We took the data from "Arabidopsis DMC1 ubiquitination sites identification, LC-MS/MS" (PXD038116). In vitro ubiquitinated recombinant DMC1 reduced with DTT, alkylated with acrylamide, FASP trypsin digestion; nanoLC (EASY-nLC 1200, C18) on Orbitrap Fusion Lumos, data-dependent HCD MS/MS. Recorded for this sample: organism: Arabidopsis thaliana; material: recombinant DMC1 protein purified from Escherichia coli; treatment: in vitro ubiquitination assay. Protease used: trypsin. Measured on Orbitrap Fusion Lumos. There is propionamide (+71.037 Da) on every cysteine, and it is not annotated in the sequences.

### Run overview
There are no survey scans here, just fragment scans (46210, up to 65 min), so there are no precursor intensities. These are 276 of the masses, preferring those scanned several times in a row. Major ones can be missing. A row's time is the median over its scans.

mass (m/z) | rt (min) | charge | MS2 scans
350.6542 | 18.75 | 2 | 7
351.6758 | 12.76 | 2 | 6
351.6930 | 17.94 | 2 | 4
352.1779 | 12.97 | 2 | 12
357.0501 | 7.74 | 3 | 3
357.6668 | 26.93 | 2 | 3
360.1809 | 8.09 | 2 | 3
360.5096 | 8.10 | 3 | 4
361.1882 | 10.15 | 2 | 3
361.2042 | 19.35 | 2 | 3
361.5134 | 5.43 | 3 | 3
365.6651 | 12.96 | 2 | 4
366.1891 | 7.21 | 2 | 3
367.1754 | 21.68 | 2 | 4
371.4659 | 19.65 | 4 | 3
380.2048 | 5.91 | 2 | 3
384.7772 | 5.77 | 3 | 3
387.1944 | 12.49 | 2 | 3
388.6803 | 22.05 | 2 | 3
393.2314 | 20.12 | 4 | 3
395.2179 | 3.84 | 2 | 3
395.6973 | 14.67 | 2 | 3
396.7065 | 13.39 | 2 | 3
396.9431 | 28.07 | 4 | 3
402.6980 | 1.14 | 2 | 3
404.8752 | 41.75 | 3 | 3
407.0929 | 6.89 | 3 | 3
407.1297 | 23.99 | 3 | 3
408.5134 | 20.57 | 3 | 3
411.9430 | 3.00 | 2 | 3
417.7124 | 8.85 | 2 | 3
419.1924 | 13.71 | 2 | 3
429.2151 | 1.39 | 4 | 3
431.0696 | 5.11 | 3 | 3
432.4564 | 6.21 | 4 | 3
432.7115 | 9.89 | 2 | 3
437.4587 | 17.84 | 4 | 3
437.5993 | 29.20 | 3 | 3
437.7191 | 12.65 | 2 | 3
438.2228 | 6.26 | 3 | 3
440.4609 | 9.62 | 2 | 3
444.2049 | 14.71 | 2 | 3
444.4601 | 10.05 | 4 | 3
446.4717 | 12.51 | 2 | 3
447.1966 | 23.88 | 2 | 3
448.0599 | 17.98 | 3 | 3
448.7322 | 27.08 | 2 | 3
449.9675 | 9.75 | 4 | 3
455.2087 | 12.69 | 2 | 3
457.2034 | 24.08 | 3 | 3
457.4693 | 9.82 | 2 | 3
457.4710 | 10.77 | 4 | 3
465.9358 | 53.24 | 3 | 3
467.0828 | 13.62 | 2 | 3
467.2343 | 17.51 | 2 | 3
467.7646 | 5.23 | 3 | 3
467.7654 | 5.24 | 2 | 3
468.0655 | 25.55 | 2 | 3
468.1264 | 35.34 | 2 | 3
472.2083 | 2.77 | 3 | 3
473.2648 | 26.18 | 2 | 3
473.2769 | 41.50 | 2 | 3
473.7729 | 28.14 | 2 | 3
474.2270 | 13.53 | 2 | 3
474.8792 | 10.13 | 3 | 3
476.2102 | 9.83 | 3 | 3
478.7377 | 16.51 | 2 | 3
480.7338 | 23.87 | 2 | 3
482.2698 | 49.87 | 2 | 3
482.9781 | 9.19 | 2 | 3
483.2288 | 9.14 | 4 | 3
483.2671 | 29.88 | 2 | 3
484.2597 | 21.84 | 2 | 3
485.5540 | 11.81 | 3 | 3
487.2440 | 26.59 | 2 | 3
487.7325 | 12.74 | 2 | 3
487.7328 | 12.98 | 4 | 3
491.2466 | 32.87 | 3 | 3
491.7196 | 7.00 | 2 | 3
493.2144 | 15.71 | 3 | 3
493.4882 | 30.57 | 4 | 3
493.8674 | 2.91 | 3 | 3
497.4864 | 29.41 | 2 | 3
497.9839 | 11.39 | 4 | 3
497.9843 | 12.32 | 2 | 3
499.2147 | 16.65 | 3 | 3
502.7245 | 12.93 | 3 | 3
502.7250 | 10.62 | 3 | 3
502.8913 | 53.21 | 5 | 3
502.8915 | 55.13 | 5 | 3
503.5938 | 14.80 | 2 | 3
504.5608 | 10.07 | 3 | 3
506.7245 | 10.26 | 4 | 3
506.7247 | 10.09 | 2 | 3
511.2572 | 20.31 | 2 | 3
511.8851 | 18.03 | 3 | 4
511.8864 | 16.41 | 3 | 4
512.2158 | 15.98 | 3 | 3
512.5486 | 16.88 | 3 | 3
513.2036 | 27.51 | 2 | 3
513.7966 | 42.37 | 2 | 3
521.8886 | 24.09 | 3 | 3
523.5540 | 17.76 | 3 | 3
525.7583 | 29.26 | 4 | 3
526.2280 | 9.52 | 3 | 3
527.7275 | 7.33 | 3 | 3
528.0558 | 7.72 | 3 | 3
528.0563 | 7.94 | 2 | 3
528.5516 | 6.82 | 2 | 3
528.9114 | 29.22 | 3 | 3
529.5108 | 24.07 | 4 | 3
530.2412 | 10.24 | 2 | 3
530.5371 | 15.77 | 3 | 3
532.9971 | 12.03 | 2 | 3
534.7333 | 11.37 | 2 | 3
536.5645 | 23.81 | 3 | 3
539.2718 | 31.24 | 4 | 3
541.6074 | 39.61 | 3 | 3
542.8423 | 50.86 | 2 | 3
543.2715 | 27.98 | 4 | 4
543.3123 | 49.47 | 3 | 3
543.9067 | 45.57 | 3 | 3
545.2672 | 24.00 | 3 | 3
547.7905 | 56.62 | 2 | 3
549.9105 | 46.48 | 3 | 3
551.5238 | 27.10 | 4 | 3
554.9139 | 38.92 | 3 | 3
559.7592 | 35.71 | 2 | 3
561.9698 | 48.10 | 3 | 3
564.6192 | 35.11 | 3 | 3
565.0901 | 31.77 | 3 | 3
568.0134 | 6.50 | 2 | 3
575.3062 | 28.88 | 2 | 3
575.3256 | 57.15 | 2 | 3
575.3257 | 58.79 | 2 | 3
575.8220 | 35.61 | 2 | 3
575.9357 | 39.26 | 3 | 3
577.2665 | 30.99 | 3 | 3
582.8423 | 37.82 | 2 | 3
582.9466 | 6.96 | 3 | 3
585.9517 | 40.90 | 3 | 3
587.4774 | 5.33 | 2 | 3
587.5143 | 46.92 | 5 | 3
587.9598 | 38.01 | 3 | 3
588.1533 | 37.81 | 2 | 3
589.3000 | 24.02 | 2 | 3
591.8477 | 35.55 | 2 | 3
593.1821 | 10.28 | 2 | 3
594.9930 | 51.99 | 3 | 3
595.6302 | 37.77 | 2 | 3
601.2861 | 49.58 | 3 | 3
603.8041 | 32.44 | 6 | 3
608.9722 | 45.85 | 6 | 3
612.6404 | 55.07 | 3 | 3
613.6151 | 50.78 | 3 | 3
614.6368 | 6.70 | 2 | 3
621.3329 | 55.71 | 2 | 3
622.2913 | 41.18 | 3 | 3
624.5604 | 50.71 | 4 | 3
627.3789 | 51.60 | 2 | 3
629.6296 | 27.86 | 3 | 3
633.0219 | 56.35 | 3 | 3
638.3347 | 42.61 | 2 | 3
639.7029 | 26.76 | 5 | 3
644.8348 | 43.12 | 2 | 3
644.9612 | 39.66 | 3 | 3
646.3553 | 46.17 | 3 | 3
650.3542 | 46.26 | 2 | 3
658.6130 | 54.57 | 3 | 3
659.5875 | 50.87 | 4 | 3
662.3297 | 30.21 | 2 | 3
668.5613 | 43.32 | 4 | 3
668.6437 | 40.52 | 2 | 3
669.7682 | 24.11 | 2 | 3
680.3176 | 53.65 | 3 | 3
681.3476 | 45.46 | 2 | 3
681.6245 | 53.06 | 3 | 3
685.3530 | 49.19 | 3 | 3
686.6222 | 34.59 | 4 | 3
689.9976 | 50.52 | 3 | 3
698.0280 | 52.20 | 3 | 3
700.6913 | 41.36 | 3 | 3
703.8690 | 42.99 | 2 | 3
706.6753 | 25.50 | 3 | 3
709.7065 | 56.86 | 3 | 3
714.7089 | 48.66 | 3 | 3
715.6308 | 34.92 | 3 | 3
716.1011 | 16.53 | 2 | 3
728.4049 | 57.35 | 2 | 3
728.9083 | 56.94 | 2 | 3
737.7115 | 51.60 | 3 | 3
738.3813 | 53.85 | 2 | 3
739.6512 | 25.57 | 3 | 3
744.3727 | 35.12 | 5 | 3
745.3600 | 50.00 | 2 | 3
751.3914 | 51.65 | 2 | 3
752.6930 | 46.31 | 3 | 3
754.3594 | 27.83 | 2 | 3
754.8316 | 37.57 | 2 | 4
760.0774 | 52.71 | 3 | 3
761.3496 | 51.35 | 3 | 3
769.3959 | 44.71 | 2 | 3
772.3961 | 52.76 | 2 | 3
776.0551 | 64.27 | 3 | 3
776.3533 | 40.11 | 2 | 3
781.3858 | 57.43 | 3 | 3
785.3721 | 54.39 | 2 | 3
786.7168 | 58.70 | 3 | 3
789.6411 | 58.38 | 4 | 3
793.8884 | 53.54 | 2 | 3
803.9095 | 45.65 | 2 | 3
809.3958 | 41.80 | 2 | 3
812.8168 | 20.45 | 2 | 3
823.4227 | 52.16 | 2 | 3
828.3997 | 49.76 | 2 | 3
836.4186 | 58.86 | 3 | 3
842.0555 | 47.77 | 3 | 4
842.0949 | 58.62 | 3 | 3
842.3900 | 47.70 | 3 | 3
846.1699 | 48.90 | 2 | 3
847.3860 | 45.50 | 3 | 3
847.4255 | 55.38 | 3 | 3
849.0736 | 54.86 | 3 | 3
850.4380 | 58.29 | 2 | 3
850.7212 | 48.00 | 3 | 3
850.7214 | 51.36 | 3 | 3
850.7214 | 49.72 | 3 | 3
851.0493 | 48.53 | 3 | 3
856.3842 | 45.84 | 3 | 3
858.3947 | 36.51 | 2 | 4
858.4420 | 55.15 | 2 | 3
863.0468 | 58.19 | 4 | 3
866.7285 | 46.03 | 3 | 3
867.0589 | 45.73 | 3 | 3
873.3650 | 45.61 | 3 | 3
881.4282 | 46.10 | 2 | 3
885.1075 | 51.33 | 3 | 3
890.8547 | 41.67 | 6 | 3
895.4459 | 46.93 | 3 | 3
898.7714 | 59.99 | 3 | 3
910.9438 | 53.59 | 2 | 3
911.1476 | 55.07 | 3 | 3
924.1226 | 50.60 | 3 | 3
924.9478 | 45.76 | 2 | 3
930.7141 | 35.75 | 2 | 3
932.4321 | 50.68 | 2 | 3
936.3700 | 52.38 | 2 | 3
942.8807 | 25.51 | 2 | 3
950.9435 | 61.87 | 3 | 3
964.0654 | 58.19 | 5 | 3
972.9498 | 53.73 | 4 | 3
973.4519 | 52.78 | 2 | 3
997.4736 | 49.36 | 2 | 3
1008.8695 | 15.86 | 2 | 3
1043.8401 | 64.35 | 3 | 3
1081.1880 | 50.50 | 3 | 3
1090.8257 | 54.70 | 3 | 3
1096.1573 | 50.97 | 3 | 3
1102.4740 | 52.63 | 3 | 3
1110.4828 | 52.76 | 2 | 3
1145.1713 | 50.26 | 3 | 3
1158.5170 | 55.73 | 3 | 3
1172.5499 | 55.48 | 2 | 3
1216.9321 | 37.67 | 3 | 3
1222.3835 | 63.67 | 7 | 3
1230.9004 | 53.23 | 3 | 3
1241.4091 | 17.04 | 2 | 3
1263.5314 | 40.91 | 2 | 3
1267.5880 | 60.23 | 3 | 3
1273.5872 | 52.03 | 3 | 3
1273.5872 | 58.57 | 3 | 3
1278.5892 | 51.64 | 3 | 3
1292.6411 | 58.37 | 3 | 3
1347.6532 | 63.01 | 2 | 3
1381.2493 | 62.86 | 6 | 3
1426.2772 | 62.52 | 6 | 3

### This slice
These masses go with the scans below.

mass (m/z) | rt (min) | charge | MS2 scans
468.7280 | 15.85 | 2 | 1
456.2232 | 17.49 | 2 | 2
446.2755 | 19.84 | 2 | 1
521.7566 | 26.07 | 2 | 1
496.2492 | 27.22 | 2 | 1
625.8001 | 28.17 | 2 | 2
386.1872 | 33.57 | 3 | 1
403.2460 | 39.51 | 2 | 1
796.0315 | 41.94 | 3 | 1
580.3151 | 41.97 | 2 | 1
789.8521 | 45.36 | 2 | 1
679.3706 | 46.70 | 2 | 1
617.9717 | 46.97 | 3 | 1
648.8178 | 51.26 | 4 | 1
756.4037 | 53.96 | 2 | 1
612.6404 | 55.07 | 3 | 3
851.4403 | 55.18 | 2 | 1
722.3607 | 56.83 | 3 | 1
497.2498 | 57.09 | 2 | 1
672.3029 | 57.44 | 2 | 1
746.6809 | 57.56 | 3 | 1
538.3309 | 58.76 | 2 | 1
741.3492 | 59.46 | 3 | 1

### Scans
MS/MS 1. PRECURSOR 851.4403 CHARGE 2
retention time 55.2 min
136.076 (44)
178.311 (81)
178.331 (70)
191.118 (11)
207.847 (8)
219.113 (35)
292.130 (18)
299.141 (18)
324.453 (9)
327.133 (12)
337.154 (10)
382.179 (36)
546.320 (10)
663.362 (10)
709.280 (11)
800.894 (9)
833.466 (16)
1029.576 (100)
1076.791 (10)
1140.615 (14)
Peptide candidates:
* AFYYQPVLCTVQAK [0.90]
Peak identities: 1029.576 -> y(9), 136.076 -> immonium Y, 382.179 -> b(3), 219.113 -> b(2), 292.130 -> internal-YQ, 299.141 -> internal-YY-28, 833.466 -> y(7), 1140.615 -> y(10)-17, 327.133 -> internal-YY, 191.118 -> a(2), 546.320 -> y(5)

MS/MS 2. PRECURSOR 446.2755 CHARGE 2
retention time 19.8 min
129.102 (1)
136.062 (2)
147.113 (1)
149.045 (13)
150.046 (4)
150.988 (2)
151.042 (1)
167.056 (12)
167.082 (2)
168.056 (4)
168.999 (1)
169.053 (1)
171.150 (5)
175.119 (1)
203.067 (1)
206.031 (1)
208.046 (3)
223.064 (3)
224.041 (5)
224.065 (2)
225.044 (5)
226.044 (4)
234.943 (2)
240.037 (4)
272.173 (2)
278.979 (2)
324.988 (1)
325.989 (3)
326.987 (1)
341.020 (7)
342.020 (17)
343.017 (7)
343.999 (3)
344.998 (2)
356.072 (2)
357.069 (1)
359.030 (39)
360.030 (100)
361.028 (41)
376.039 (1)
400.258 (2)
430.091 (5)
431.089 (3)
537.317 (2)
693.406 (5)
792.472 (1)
Peptide candidates:
* VVGVHGPVK [0.90]
Peak identities: 693.406 -> y(7), 171.150 -> a(2), 400.258 -> y(4), 537.317 -> y(5), 792.472 -> y(8), 147.113 -> y(1), 129.102 -> y(1)-18

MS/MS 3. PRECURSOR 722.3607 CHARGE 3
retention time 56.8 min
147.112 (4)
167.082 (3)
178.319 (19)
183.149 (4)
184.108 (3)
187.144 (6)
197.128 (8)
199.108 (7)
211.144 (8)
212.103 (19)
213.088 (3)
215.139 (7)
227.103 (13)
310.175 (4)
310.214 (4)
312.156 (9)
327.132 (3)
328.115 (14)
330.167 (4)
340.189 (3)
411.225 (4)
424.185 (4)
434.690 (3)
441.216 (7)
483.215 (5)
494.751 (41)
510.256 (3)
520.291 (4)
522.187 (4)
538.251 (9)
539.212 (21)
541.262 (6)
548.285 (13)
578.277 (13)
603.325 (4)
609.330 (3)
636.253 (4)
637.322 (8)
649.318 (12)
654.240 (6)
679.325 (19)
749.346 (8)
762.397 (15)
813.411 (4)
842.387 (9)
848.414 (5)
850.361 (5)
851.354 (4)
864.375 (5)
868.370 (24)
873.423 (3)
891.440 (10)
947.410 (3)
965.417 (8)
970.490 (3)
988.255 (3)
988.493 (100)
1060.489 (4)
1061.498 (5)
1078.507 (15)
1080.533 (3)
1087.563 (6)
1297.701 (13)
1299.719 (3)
Peptide candidates:
* LTDPNPDDPLVPEIAHMYK [0.99]
Peak identities: 988.493 -> y(8), 494.751 -> y(8)^2+, 868.370 -> b(8), 539.212 -> internal-PNPDD, 679.325 -> internal-PEIAHM, 212.103 -> internal-PN, 1078.507 -> b(10), 762.397 -> y(6), 328.115 -> internal-PDD, 578.277 -> y(4), 1297.701 -> y(11), 548.285 -> internal-PEIAH, 227.103 -> internal-PE, 649.318 -> y(5), 891.440 -> y(7), 538.251 -> internal-PDDPL, 312.156 -> b(3)-18, 637.322 -> internal-PDDPLV, 965.417 -> b(9), 197.128 -> b(2)-18, 211.144 -> internal-PL, 199.108 -> internal-PE-28, 215.139 -> b(2), 441.216 -> y(3), 1087.563 -> y(9), 187.144 -> a(2), 541.262 -> b(5), 850.361 -> b(8)-18, 1061.498 -> b(10)-18 iso1, 310.214 -> internal-PLV, 310.175 -> y(2), 1060.489 -> b(10)-18, 330.167 -> b(3), 147.112 -> y(1), 411.225 -> internal-PEIA, 424.185 -> internal-DPNP, 183.149 -> internal-PL-28, 213.088 -> internal-DP, 184.108 -> internal-PN-28, 327.132 -> internal-DPN, 947.410 -> b(9)-18, 340.189 -> internal-PEI, 873.423 -> y(7)-18, 970.490 -> y(8)-18

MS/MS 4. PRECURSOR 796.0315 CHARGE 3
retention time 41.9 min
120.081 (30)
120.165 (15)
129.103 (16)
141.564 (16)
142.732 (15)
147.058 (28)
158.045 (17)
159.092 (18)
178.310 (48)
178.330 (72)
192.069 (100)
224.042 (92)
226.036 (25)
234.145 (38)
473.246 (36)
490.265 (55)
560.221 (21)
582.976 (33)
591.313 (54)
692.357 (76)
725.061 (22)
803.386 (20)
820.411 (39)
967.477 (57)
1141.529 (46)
Peptide candidates:
* SGIGWTGSGGEQQCFQTTGAQSK [0.90]
Peak identities: 692.357 -> y(7), 967.477 -> y(9), 490.265 -> y(5), 591.313 -> y(6), 1141.529 -> y(10), 820.411 -> y(8), 234.145 -> y(2), 120.081 -> immonium F, 803.386 -> y(8)-17, 159.092 -> immonium W, 129.103 -> y(1)-18

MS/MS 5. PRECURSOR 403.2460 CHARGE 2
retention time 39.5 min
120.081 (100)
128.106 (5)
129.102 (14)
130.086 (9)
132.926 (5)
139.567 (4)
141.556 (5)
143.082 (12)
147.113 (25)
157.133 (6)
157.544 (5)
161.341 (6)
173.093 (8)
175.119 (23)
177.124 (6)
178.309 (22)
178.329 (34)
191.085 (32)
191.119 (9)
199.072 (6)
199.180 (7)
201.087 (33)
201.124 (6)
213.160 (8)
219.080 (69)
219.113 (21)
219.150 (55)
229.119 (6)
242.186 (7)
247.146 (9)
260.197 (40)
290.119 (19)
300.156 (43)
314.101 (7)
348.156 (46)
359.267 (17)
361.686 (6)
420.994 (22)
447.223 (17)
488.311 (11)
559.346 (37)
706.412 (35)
Peptide candidates:
* VFAEVLK [0.99]
Peak identities: 120.081 -> immonium F, 219.150 -> a(2), 348.156 -> internal-FAE, 300.156 -> internal-AEV, 260.197 -> y(2), 559.346 -> y(5), 706.412 -> y(6), 201.087 -> internal-AE, 147.113 -> y(1), 219.113 -> internal-FA, 359.267 -> y(3), 447.223 -> b(4), 129.102 -> y(1)-18, 488.311 -> y(4), 130.086 -> y(1)-17, 191.119 -> internal-FA-28, 247.146 -> b(2), 173.093 -> internal-AE-28, 213.160 -> internal-VL, 242.186 -> y(2)-18, 229.119 -> internal-EV, 201.124 -> internal-EV-28

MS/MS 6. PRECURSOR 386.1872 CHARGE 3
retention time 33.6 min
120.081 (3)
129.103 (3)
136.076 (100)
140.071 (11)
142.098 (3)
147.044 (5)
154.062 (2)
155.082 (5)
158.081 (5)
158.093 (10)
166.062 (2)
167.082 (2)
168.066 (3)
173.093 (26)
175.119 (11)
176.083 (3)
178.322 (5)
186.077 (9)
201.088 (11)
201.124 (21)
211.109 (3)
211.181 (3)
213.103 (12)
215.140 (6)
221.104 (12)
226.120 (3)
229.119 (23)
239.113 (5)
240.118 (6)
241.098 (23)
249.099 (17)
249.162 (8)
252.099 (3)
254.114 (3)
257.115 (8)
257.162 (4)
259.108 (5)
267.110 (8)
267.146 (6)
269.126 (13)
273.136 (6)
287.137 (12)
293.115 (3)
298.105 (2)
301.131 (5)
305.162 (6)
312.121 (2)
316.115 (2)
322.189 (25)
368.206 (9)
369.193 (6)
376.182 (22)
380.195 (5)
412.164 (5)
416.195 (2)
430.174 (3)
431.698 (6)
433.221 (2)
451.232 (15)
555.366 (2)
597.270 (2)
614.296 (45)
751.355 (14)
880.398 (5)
Peptide candidates:
* YLEHYEFR [0.99]
Peak identities: 136.076 -> immonium Y, 614.296 -> y(4), 322.189 -> y(2), 376.182 -> y(5)^2+, 249.099 -> internal-EH-18, 451.232 -> y(3), 751.355 -> y(5), 175.119 -> y(1), 158.093 -> y(1)-17, 267.110 -> internal-EH, 249.162 -> a(2), 273.136 -> internal-HY-28, 431.698 -> y(6)-18^2+, 305.162 -> y(2)-17, 239.113 -> internal-EH-28, 301.131 -> internal-HY, 380.195 -> internal-LEH, 412.164 -> internal-EHY-18, 880.398 -> y(6), 120.081 -> immonium F, 430.174 -> internal-EHY, 226.120 -> y(3)^2+, 293.115 -> internal-YE, 433.221 -> y(3)-18, 597.270 -> y(4)-17

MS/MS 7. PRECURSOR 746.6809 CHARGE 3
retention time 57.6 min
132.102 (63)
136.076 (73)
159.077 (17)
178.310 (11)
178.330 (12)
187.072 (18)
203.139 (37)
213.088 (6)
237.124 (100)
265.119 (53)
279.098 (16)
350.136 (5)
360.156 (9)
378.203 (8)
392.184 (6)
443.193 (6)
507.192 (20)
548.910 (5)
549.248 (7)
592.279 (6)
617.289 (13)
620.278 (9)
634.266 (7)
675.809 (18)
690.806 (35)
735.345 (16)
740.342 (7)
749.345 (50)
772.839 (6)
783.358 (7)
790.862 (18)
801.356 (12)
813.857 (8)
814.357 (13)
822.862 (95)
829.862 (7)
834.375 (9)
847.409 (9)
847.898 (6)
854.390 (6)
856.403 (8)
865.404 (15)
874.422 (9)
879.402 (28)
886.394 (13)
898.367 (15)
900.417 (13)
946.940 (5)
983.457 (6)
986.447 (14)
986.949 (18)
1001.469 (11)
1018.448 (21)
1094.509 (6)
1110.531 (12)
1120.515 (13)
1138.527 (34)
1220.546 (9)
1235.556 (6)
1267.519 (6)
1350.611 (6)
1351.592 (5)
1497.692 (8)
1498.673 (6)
Peptide candidates:
* TYLNGDHVTHPDFM[Oxidation]LYDAL [0.99]
Peak identities: 237.124 -> a(2), 822.862 -> b(14)^2+, 136.076 -> immonium Y, 132.102 -> y(1), 265.119 -> b(2), 749.345 -> b(13)^2+, 203.139 -> y(2), 1138.527 -> b(10), 879.402 -> b(15)^2+, 1018.448 -> b(17)^2+, 507.192 -> internal-PDFM[Oxidation], 187.072 -> internal-DA, 675.809 -> b(12)^2+, 159.077 -> internal-DA-28, 279.098 -> internal-YD, 814.357 -> b(14)-17^2+, 1120.515 -> b(10)-18, 900.417 -> b(8), 801.356 -> b(7), 1110.531 -> a(10), 1001.469 -> b(9), 360.156 -> internal-PDF, 620.278 -> internal-PDFM[Oxidation]L, 1497.692 -> b(13), 378.203 -> b(3), 813.857 -> b(14)-18^2+, 740.342 -> b(13)-18^2+, 213.088 -> internal-PD, 392.184 -> internal-LYD, 983.457 -> b(9)-18, 1350.611 -> b(12), 350.136 -> internal-YDA

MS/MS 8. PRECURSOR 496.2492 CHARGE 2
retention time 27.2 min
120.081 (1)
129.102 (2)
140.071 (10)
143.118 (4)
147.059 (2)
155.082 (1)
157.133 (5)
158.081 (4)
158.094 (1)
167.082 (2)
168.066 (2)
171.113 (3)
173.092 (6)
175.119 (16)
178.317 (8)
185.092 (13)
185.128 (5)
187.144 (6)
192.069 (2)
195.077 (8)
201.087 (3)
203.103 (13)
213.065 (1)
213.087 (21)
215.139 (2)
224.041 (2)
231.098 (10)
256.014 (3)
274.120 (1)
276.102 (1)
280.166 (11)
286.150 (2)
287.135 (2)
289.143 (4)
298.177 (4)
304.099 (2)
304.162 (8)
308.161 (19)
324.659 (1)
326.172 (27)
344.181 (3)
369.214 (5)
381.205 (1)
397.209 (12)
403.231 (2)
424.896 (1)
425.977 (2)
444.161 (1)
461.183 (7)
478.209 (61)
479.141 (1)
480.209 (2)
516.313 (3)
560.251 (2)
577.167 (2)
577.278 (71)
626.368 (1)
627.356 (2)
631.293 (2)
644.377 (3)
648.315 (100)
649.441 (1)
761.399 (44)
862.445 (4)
Peptide candidates:
* ETLAVCER [0.99]
Peak identities: 648.315 -> y(5), 577.278 -> y(4), 478.209 -> y(3), 761.399 -> y(6), 326.172 -> b(3)-18, 213.087 -> b(2)-18, 175.119 -> y(1), 203.103 -> a(2), 397.209 -> b(4)-18, 231.098 -> b(2), 304.162 -> y(2), 461.183 -> y(3)-17, 187.144 -> internal-TL-28, 157.133 -> internal-LA-28, 185.128 -> internal-LA, 862.445 -> y(7), 289.143 -> y(4)^2+, 143.118 -> internal-AV-28, 344.181 -> b(3), 171.113 -> internal-AV, 215.139 -> internal-TL, 286.150 -> y(2)-18, 631.293 -> y(5)-17, 560.251 -> y(4)-17, 287.135 -> y(2)-17, 304.099 -> internal-CE, 158.094 -> y(1)-17, 324.659 -> y(5)^2+, 274.120 -> internal-VC, 276.102 -> internal-CE-28, 381.205 -> y(6)^2+

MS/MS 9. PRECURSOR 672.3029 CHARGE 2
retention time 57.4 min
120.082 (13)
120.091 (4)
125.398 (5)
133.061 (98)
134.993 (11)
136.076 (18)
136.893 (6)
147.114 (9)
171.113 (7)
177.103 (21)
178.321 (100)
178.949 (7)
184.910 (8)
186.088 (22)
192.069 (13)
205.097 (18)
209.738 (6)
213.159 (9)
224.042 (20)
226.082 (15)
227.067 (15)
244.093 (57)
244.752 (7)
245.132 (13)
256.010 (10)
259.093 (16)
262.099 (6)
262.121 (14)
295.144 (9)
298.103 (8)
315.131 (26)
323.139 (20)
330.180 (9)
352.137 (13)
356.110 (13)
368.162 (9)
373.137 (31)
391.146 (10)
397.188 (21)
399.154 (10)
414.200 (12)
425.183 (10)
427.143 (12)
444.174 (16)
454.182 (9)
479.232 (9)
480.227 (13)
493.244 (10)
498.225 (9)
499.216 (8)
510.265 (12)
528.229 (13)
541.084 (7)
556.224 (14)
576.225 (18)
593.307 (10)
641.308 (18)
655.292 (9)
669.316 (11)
Peptide candidates:
* GFGYMLVANEEN [0.99]
Peak identities: 133.061 -> y(1), 244.093 -> y(2)-18, 373.137 -> y(3)-18, 315.131 -> internal-ANE, 397.188 -> a(4), 177.103 -> a(2), 576.225 -> y(5), 136.076 -> immonium Y, 641.308 -> a(6), 205.097 -> b(2), 444.174 -> internal-ANEE, 556.224 -> b(5), 262.121 -> b(3), 528.229 -> a(5), 120.082 -> immonium F, 414.200 -> internal-VANE, 669.316 -> b(6), 425.183 -> b(4), 391.146 -> y(3), 368.162 -> internal-FGY, 262.099 -> y(2)

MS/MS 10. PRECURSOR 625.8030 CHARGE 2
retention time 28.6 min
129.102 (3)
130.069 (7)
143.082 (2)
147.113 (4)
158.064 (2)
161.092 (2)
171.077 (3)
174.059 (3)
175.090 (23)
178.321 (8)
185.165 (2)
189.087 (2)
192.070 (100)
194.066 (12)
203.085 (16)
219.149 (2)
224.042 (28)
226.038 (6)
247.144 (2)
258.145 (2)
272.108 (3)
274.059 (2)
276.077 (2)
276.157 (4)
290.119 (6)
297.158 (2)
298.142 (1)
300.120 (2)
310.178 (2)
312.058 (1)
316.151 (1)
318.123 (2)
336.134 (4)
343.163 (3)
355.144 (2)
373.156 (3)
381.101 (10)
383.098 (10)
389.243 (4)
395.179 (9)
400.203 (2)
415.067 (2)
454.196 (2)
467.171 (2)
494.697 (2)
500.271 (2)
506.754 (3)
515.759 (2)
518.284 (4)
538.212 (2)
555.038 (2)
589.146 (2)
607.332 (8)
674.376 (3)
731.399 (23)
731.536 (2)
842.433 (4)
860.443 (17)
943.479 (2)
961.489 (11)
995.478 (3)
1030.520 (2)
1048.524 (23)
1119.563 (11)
Peptide candidates:
* MASTEGGVEIEK [0.99]
Peak identities: 175.090 -> a(2), 1048.524 -> y(10), 731.399 -> y(7), 860.443 -> y(8), 203.085 -> b(2), 961.489 -> y(9), 1119.563 -> y(11), 290.119 -> b(3), 389.243 -> y(3), 147.113 -> y(1), 518.284 -> y(4), 842.433 -> y(8)-18, 276.157 -> y(2), 674.376 -> y(6), 272.108 -> b(3)-18, 343.163 -> internal-EGGV, 373.156 -> b(4)-18, 129.102 -> y(1)-18, 1030.520 -> y(10)-18, 258.145 -> y(2)-18, 515.759 -> y(10)-18^2+, 500.271 -> y(4)-18, 943.479 -> y(9)-18

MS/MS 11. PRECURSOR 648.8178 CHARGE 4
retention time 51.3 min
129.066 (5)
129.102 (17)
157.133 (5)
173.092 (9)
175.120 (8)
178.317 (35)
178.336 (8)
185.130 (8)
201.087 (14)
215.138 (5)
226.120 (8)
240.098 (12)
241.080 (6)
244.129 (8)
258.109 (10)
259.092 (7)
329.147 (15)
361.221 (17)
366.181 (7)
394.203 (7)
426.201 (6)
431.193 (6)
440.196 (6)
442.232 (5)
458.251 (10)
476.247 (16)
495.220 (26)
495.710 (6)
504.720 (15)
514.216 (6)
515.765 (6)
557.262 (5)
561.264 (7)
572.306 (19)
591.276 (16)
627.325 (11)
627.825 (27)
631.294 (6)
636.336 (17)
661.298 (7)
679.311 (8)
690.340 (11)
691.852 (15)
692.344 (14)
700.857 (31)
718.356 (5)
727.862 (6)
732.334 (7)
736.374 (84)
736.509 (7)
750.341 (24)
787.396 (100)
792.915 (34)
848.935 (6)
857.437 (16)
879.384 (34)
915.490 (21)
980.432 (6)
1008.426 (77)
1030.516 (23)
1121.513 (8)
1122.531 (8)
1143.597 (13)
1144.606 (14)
Peptide candidates:
* LDHEPSAEEIAEQLDKPVDDVSR [0.99]
Peak identities: 787.396 -> y(7), 736.374 -> y(13)^2+, 1008.426 -> b(9), 792.915 -> y(14)^2+, 879.384 -> b(8), 700.857 -> y(12)^2+, 627.825 -> y(11)-17^2+, 495.220 -> b(4), 750.341 -> b(7), 1030.516 -> y(9), 915.490 -> y(8), 572.306 -> y(10)^2+, 361.221 -> y(3), 636.336 -> y(11)^2+, 591.276 -> y(5), 476.247 -> y(4), 857.437 -> y(15)^2+, 329.147 -> internal-AEQ, 504.720 -> b(9)^2+, 691.852 -> y(12)-18^2+, 1144.606 -> y(10) iso1, 201.087 -> internal-AE, 692.344 -> y(12)-17^2+, 1143.597 -> y(10), 240.098 -> internal-EQ-18, 690.340 -> y(6), 627.325 -> y(11)-18^2+, 458.251 -> y(8)^2+, 258.109 -> internal-EQ, 173.092 -> internal-AE-28, 244.129 -> internal-DK, 185.130 -> internal-IA, 679.311 -> b(6), 1121.513 -> b(10), 175.120 -> y(1), 394.203 -> y(7)^2+, 661.298 -> b(12)^2+, 561.264 -> b(10)^2+, 366.181 -> b(3), 259.092 -> internal-EE, 732.334 -> b(7)-18, 241.080 -> internal-EE-18, 848.935 -> y(15)-17^2+, 514.216 -> internal-PSAEE, 980.432 -> a(9), 431.193 -> b(8)-18^2+, 727.862 -> y(13)-17^2+, 515.765 -> y(9)^2+, 495.710 -> b(9)-18^2+, 440.196 -> b(8)^2+, 157.133 -> internal-IA-28, 442.232 -> internal-IAEQ

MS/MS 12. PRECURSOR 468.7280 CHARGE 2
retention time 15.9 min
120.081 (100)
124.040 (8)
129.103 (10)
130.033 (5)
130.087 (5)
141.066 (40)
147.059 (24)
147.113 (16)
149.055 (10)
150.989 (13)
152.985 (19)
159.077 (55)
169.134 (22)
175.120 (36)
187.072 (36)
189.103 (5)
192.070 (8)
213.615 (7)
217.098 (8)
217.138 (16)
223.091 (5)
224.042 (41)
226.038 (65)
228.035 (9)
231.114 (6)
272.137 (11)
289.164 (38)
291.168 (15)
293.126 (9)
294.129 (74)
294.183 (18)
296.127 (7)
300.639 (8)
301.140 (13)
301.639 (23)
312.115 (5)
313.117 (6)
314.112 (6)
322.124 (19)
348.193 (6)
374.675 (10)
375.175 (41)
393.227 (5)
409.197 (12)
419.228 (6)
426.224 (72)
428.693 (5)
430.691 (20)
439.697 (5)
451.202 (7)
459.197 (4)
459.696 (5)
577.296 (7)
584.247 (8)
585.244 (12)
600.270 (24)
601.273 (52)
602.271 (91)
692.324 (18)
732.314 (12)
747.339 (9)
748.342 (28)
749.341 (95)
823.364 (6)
Peptide candidates:
* LMDSAGASGK [0.90]
Peak identities: 692.324 -> y(8), 217.138 -> a(2), 147.113 -> y(1), 291.168 -> y(3), 129.103 -> y(1)-18, 577.296 -> y(7), 419.228 -> y(5), 823.364 -> y(9), 130.087 -> y(1)-17

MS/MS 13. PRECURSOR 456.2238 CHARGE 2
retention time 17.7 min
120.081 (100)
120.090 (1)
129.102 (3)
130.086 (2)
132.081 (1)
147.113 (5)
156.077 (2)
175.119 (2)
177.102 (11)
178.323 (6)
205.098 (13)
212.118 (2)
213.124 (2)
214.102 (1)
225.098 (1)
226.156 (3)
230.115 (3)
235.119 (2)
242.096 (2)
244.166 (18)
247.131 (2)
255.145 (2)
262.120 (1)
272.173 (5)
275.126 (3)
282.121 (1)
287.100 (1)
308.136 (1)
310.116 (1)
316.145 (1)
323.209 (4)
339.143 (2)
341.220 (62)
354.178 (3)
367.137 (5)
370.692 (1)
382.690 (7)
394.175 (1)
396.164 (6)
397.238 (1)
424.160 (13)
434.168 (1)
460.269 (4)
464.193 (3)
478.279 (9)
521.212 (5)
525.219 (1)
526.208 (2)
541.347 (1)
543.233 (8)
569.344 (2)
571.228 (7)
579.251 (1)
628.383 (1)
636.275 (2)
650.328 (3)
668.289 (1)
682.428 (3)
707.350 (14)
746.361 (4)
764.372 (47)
Peptide candidates:
* FGGGDHPPK [0.99]
Peak identities: 120.081 -> immonium F, 341.220 -> y(3), 764.372 -> y(8), 244.166 -> y(2), 707.350 -> y(7), 205.098 -> b(2), 177.102 -> a(2), 478.279 -> y(4), 543.233 -> a(6), 571.228 -> b(6), 382.690 -> y(8)^2+, 147.113 -> y(1), 367.137 -> internal-GGDH, 323.209 -> y(3)-18, 460.269 -> y(4)-18, 746.361 -> y(8)-18, 354.178 -> y(7)^2+, 129.102 -> y(1)-18, 226.156 -> y(2)-18, 650.328 -> y(6), 235.119 -> internal-HP, 130.086 -> y(1)-17, 262.120 -> b(3), 434.168 -> b(5), 287.100 -> internal-GGGD, 310.116 -> internal-GDH

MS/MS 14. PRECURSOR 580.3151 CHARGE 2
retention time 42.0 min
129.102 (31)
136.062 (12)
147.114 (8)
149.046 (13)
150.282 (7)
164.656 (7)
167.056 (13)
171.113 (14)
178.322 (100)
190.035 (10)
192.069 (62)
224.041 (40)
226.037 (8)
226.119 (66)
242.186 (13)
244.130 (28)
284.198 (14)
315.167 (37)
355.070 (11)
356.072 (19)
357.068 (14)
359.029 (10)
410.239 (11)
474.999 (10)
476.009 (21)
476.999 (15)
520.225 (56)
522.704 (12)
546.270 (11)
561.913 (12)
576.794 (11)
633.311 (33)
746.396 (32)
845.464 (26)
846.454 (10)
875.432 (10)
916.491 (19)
Peptide candidates:
* GSVAVLIKDEE [0.99]
Peak identities: 226.119 -> b(3)-18, 520.225 -> y(4), 315.167 -> b(4), 633.311 -> y(5), 746.396 -> y(6), 244.130 -> b(3), 845.464 -> y(7), 916.491 -> y(8), 284.198 -> internal-AVL

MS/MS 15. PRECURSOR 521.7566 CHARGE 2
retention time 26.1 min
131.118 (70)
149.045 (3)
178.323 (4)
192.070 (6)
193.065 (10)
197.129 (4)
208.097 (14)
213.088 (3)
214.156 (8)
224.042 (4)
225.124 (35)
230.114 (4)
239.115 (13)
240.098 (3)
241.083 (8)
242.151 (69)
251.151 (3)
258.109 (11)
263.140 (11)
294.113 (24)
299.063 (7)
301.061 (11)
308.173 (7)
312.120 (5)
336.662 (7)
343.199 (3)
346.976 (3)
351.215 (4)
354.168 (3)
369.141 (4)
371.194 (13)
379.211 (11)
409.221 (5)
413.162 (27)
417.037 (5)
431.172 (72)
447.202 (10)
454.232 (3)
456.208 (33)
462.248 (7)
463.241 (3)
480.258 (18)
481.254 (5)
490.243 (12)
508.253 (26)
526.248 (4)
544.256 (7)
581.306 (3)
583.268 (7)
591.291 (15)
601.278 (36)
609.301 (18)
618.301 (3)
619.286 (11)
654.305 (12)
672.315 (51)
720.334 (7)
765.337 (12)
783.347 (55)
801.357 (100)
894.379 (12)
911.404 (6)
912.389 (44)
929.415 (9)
Peptide candidates:
* LQEAGIHTC [0.99]
Peak identities: 801.357 -> y(7), 431.172 -> y(3), 242.151 -> b(2), 783.347 -> y(7)-18, 672.315 -> y(6), 912.389 -> y(8)-17, 601.278 -> y(5), 225.124 -> b(2)-17, 456.208 -> y(8)-18^2+, 413.162 -> y(3)-18, 294.113 -> y(2), 371.194 -> b(3), 239.115 -> internal-HT, 654.305 -> y(6)-18, 258.109 -> internal-QE, 379.211 -> internal-AGIH, 193.065 -> y(1), 929.415 -> y(8), 214.156 -> a(2), 308.173 -> internal-GIH, 583.268 -> y(5)-18, 544.256 -> y(4), 336.662 -> y(6)^2+, 911.404 -> y(8)-18, 409.221 -> internal-GIHT, 526.248 -> y(4)-18, 230.114 -> internal-QE-28, 240.098 -> internal-QE-18, 354.168 -> b(3)-17, 251.151 -> internal-IH, 343.199 -> a(3)

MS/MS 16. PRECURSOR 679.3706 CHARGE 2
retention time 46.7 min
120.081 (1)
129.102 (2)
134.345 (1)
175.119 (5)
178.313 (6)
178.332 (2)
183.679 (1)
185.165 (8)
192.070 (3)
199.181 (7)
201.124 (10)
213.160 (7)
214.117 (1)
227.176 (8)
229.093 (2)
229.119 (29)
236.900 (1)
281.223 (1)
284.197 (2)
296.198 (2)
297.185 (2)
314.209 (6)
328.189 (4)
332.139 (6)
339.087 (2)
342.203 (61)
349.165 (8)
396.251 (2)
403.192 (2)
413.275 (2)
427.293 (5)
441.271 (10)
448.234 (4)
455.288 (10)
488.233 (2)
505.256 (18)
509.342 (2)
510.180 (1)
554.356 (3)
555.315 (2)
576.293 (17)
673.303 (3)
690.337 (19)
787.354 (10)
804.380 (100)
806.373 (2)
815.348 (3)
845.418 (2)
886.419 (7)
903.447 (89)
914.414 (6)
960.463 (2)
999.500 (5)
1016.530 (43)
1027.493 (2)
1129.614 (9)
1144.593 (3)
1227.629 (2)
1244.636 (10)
Peptide candidates:
* IDILVNNAGVCR [0.99]
Peak identities: 804.380 -> y(7), 903.447 -> y(8), 342.203 -> b(3), 1016.530 -> y(9), 229.119 -> b(2), 690.337 -> y(6), 505.256 -> y(4), 576.293 -> y(5), 441.271 -> internal-DILV, 1244.636 -> y(11), 455.288 -> b(4), 787.354 -> y(7)-17, 201.124 -> a(2), 1129.614 -> y(10), 227.176 -> internal-IL, 185.165 -> internal-LV-28, 349.165 -> y(2), 886.419 -> y(8)-17, 199.181 -> internal-IL-28, 213.160 -> internal-LV, 314.209 -> a(3), 332.139 -> y(2)-17, 175.119 -> y(1), 999.500 -> y(9)-17, 427.293 -> a(4), 448.234 -> y(3), 554.356 -> b(5), 229.093 -> internal-NN, 488.233 -> y(4)-17, 214.117 -> internal-VN

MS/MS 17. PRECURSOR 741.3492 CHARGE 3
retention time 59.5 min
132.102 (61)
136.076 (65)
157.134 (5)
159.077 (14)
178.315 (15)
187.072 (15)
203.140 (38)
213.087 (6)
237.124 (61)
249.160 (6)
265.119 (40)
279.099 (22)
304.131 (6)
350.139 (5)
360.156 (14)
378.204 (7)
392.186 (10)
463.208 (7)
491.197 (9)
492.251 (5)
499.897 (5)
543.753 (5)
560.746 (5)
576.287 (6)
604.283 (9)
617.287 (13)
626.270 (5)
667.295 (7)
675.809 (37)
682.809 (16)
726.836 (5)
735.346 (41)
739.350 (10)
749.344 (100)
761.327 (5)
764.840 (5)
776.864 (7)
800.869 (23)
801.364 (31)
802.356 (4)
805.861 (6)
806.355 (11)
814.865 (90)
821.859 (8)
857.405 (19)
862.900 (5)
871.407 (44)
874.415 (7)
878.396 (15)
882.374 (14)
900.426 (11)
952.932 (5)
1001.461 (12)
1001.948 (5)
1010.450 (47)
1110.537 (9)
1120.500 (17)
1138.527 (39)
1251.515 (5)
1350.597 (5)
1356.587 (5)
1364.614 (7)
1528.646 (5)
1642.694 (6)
Relative to scan 7, this peptide measures about 16.00 Da lighter. The peaks in common include scan 7's b(8), b(9), b(10), b(12), b(12)^2+, b(13)^2+, y(1) and y(2). Shifted by that mass, divided by the ion's charge: that scan's b(14)^2+ to 814.865, b(15)^2+ to 871.407, b(17)^2+ to 1010.450.
Peptide candidates:
* TYLNGDHVTHPDFMLYDAL [0.99]
Peak identities: 749.344 -> b(13)^2+, 814.865 -> b(14)^2+, 136.076 -> immonium Y, 237.124 -> a(2), 132.102 -> y(1), 1010.450 -> b(17)^2+, 871.407 -> b(15)^2+, 735.346 -> parent-18^3+, 265.119 -> b(2), 1138.527 -> b(10), 203.140 -> y(2), 675.809 -> b(12)^2+, 801.364 -> b(7), 279.099 -> internal-YD, 187.072 -> internal-DA, 159.077 -> internal-DA-28, 360.156 -> internal-PDF, 1001.461 -> b(9), 900.426 -> b(8), 806.355 -> b(14)-17^2+, 392.186 -> internal-LYD, 491.197 -> internal-PDFM, 1110.537 -> a(10), 604.283 -> internal-PDFML, 667.295 -> b(12)-17^2+, 378.204 -> b(3), 213.087 -> internal-PD, 805.861 -> b(14)-18^2+, 952.932 -> b(16)^2+, 1001.948 -> b(17)-17^2+, 862.900 -> b(15)-17^2+, 1350.597 -> b(12), 492.251 -> b(4)

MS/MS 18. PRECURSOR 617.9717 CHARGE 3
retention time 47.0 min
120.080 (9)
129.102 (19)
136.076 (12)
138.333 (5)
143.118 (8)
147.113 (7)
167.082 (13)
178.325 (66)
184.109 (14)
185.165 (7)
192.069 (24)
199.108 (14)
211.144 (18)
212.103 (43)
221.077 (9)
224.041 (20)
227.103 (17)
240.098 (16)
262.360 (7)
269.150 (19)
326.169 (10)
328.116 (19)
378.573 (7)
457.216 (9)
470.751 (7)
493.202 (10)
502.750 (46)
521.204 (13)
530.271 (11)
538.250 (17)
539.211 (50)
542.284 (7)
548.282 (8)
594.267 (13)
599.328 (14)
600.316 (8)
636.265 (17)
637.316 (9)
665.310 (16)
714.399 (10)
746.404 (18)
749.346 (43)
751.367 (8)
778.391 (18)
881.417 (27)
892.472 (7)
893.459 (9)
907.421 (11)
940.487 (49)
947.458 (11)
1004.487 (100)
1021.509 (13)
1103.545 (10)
Peptide candidates:
* PNPDDPLVPEIAHM[Oxidation]YK [0.99]
Peak identities: 1004.487 -> y(8), 539.211 -> b(5), 940.487 -> y(8)-64, 502.750 -> y(8)^2+, 212.103 -> b(2), 749.346 -> b(7), 328.116 -> internal-PDD, 129.102 -> y(1)-18, 211.144 -> internal-PL, 778.391 -> y(6), 227.103 -> internal-PE, 538.250 -> internal-PDDPL, 636.265 -> b(6), 665.310 -> y(5), 184.109 -> a(2), 199.108 -> internal-PE-28, 521.204 -> b(5)-18, 594.267 -> y(4), 136.076 -> immonium Y, 530.271 -> y(4)-64, 907.421 -> y(7), 326.169 -> internal-DPL, 1103.545 -> y(9), 637.316 -> internal-PDDPLV, 457.216 -> y(3), 548.282 -> internal-PEIAH, 600.316 -> y(10)-17^2+, 147.113 -> y(1), 470.751 -> y(8)-64^2+

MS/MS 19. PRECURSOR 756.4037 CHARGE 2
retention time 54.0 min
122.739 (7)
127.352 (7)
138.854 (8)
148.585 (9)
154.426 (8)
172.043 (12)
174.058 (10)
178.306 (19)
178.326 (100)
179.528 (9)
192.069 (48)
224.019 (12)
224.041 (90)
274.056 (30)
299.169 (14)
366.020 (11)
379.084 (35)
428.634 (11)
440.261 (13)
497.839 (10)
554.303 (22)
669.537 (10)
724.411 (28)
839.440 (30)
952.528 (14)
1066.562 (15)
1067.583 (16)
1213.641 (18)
Peptide candidates:
* LGQFNLDGINPAPR [0.99]
Peak identities: 839.440 -> y(8), 724.411 -> y(7), 554.303 -> y(5), 1213.641 -> y(11), 1066.562 -> y(10), 952.528 -> y(9), 299.169 -> b(3), 440.261 -> y(4)

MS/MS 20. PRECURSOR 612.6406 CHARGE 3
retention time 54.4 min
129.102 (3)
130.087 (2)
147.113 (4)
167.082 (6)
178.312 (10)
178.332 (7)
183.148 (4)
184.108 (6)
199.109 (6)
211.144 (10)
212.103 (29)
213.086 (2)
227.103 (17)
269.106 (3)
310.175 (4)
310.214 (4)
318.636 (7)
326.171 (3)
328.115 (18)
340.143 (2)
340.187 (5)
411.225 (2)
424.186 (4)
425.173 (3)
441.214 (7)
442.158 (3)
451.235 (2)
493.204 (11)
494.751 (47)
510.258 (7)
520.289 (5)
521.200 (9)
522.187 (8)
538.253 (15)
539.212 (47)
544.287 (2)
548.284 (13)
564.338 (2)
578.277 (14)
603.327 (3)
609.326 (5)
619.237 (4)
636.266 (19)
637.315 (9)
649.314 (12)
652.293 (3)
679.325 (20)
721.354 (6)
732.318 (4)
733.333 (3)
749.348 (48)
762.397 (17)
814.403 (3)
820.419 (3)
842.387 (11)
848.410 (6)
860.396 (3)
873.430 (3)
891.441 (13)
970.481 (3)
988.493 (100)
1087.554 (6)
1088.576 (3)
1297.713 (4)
Against scan 18, this peptide measures about 15.99 Da lighter. Recurring here: that scan's b(2), b(5), b(6), b(7) and y(1). Moved by the same mass: that scan's y(3) to 441.214, y(4) to 578.277, y(5) to 649.314, y(6) to 762.397, y(7) to 891.441.
Peptide candidates:
* PNPDDPLVPEIAHMYK [0.99]
Peak identities: 988.493 -> y(8), 749.348 -> b(7), 494.751 -> y(8)^2+, 539.212 -> b(5), 212.103 -> b(2), 679.325 -> internal-PEIAHM, 636.266 -> b(6), 328.115 -> internal-PDD, 227.103 -> internal-PE, 762.397 -> y(6), 538.253 -> internal-PDDPL, 578.277 -> y(4), 548.284 -> internal-PEIAH, 891.441 -> y(7), 649.314 -> y(5), 211.144 -> internal-PL, 521.200 -> b(5)-18, 522.187 -> b(5)-17, 441.214 -> y(3), 199.109 -> internal-PE-28, 721.354 -> a(7), 848.410 -> b(8), 184.108 -> a(2), 1087.554 -> y(9), 340.187 -> internal-PEI, 310.214 -> internal-PLV, 619.237 -> b(6)-17, 310.175 -> y(2), 147.113 -> y(1), 424.186 -> b(4), 1297.713 -> y(11), 732.318 -> b(7)-17, 183.148 -> internal-PL-28, 442.158 -> internal-NPDD, 129.102 -> y(1)-18, 970.481 -> y(8)-18, 326.171 -> internal-DPL, 820.419 -> a(8), 873.430 -> y(7)-18, 269.106 -> internal-HM, 340.143 -> internal-AHM, 130.087 -> y(1)-17, 411.225 -> internal-PEIA, 213.086 -> internal-PD, 544.287 -> y(9)^2+

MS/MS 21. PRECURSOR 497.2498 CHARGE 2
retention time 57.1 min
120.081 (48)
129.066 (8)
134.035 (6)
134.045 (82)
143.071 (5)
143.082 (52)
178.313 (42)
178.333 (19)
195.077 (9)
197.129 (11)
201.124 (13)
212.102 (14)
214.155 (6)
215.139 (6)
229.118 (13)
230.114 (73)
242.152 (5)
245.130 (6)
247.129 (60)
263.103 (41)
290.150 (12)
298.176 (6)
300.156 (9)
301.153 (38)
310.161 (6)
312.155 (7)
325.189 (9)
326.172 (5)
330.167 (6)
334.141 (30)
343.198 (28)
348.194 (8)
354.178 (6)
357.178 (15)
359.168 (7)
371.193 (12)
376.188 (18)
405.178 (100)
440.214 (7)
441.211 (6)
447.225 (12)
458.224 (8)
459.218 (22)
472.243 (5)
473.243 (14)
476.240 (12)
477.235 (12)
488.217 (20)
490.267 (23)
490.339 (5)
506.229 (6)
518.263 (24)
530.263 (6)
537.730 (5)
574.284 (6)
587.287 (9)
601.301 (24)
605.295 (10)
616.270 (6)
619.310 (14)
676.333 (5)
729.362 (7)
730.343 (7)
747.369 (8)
Peptide candidates:
* AAFDITQLD [0.99]
Peak identities: 405.178 -> b(4), 134.045 -> y(1), 230.114 -> internal-TQ, 247.129 -> y(2), 143.082 -> b(2), 120.081 -> immonium F, 263.103 -> internal-FD, 334.141 -> internal-AFD, 343.198 -> internal-ITQ, 601.301 -> b(6)-18, 518.263 -> b(5), 490.267 -> a(5), 376.188 -> internal-FDI, 357.178 -> y(3)-18, 212.102 -> internal-TQ-18, 619.310 -> b(6), 229.118 -> y(2)-18, 290.150 -> b(3), 477.235 -> internal-FDIT, 447.225 -> internal-AFDI, 476.240 -> y(4), 197.129 -> internal-IT-18, 325.189 -> internal-ITQ-18, 458.224 -> y(4)-18, 747.369 -> b(7), 729.362 -> b(7)-18, 730.343 -> b(7)-17, 312.155 -> internal-DIT-18, 214.155 -> internal-QL-28, 215.139 -> internal-IT, 330.167 -> internal-DIT, 242.152 -> internal-QL

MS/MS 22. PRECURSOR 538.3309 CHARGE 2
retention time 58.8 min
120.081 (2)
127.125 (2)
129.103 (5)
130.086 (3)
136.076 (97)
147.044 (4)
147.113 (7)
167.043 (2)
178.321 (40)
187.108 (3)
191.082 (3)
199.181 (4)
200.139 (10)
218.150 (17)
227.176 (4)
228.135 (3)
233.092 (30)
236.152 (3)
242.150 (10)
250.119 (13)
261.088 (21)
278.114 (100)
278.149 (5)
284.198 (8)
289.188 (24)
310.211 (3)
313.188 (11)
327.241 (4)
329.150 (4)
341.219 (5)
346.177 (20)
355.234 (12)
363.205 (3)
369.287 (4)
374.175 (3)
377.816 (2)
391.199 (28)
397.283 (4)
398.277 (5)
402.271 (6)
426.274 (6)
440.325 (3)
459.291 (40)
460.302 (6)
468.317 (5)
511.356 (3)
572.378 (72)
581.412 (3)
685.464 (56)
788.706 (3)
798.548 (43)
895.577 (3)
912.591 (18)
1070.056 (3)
Peptide candidates:
* YNLLLGLAAK [0.99]
Peak identities: 278.114 -> b(2), 136.076 -> immonium Y, 572.378 -> y(6), 685.464 -> y(7), 798.548 -> y(8), 459.291 -> y(5), 391.199 -> b(3), 289.188 -> y(3), 261.088 -> b(2)-17, 912.591 -> y(9), 218.150 -> y(2), 250.119 -> a(2), 355.234 -> internal-LGLA, 313.188 -> internal-GLAA, 200.139 -> y(2)-18, 242.150 -> internal-GLA, 284.198 -> internal-LLG, 147.113 -> y(1), 402.271 -> y(4), 129.103 -> y(1)-18, 341.219 -> internal-NLL, 199.181 -> internal-LL-28, 397.283 -> internal-LLLG, 227.176 -> internal-LL, 363.205 -> a(3), 228.135 -> internal-NL, 130.086 -> y(1)-17, 374.175 -> b(3)-17

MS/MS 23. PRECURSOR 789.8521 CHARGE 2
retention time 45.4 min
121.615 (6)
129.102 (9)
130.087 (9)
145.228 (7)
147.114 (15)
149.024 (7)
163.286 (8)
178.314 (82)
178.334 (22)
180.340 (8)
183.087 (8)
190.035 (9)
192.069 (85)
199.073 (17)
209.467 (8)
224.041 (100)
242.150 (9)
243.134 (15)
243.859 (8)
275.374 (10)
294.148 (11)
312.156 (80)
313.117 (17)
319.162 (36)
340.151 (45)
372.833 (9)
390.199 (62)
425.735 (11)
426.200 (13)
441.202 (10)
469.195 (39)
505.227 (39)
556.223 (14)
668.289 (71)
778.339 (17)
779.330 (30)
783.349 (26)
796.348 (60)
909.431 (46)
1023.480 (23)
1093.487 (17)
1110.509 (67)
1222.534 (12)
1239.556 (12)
Peptide candidates:
* [Gln->pyro-Glu]-QDIESNLQYDAGDK [0.99]
Peak identities: 312.156 -> a(3), 668.289 -> y(6), 1110.509 -> y(10), 390.199 -> y(4), 796.348 -> y(7), 909.431 -> y(8), 340.151 -> b(3), 469.195 -> b(4), 505.227 -> y(5), 319.162 -> y(3), 779.330 -> y(7)-17, 783.349 -> b(7), 1023.480 -> y(9), 1093.487 -> y(10)-17, 778.339 -> y(7)-18, 199.073 -> a(2), 243.134 -> internal-IE, 147.114 -> y(1), 556.223 -> b(5), 1222.534 -> y(11)-17, 1239.556 -> y(11), 441.202 -> a(4), 242.150 -> internal-LQ, 129.102 -> y(1)-18, 130.087 -> y(1)-17

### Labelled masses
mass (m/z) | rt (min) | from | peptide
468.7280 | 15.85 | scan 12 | LMDSAGASGK
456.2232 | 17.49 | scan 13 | FGGGDHPPK
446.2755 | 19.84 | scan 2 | VVGVHGPVK
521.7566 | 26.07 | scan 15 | LQEAGIHTC
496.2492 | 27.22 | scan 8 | ETLAVCER
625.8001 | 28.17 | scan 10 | MASTEGGVEIEK
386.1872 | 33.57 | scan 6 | YLEHYEFR
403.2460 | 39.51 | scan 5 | VFAEVLK
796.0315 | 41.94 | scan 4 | SGIGWTGSGGEQQCFQTTGAQSK
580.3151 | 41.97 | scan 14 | GSVAVLIKDEE
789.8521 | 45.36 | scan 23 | [Gln->pyro-Glu]-QDIESNLQYDAGDK
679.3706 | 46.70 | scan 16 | IDILVNNAGVCR
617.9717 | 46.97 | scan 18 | PNPDDPLVPEIAHM[Oxidation]YK
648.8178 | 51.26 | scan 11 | LDHEPSAEEIAEQLDKPVDDVSR
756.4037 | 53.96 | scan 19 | LGQFNLDGINPAPR
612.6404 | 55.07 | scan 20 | PNPDDPLVPEIAHMYK
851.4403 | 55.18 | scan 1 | AFYYQPVLCTVQAK
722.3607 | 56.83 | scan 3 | LTDPNPDDPLVPEIAHMYK
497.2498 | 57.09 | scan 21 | AAFDITQLD
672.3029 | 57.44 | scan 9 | GFGYMLVANEEN
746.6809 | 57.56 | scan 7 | TYLNGDHVTHPDFM[Oxidation]LYDAL
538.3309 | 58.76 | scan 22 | YNLLLGLAAK
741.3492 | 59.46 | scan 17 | TYLNGDHVTHPDFMLYDAL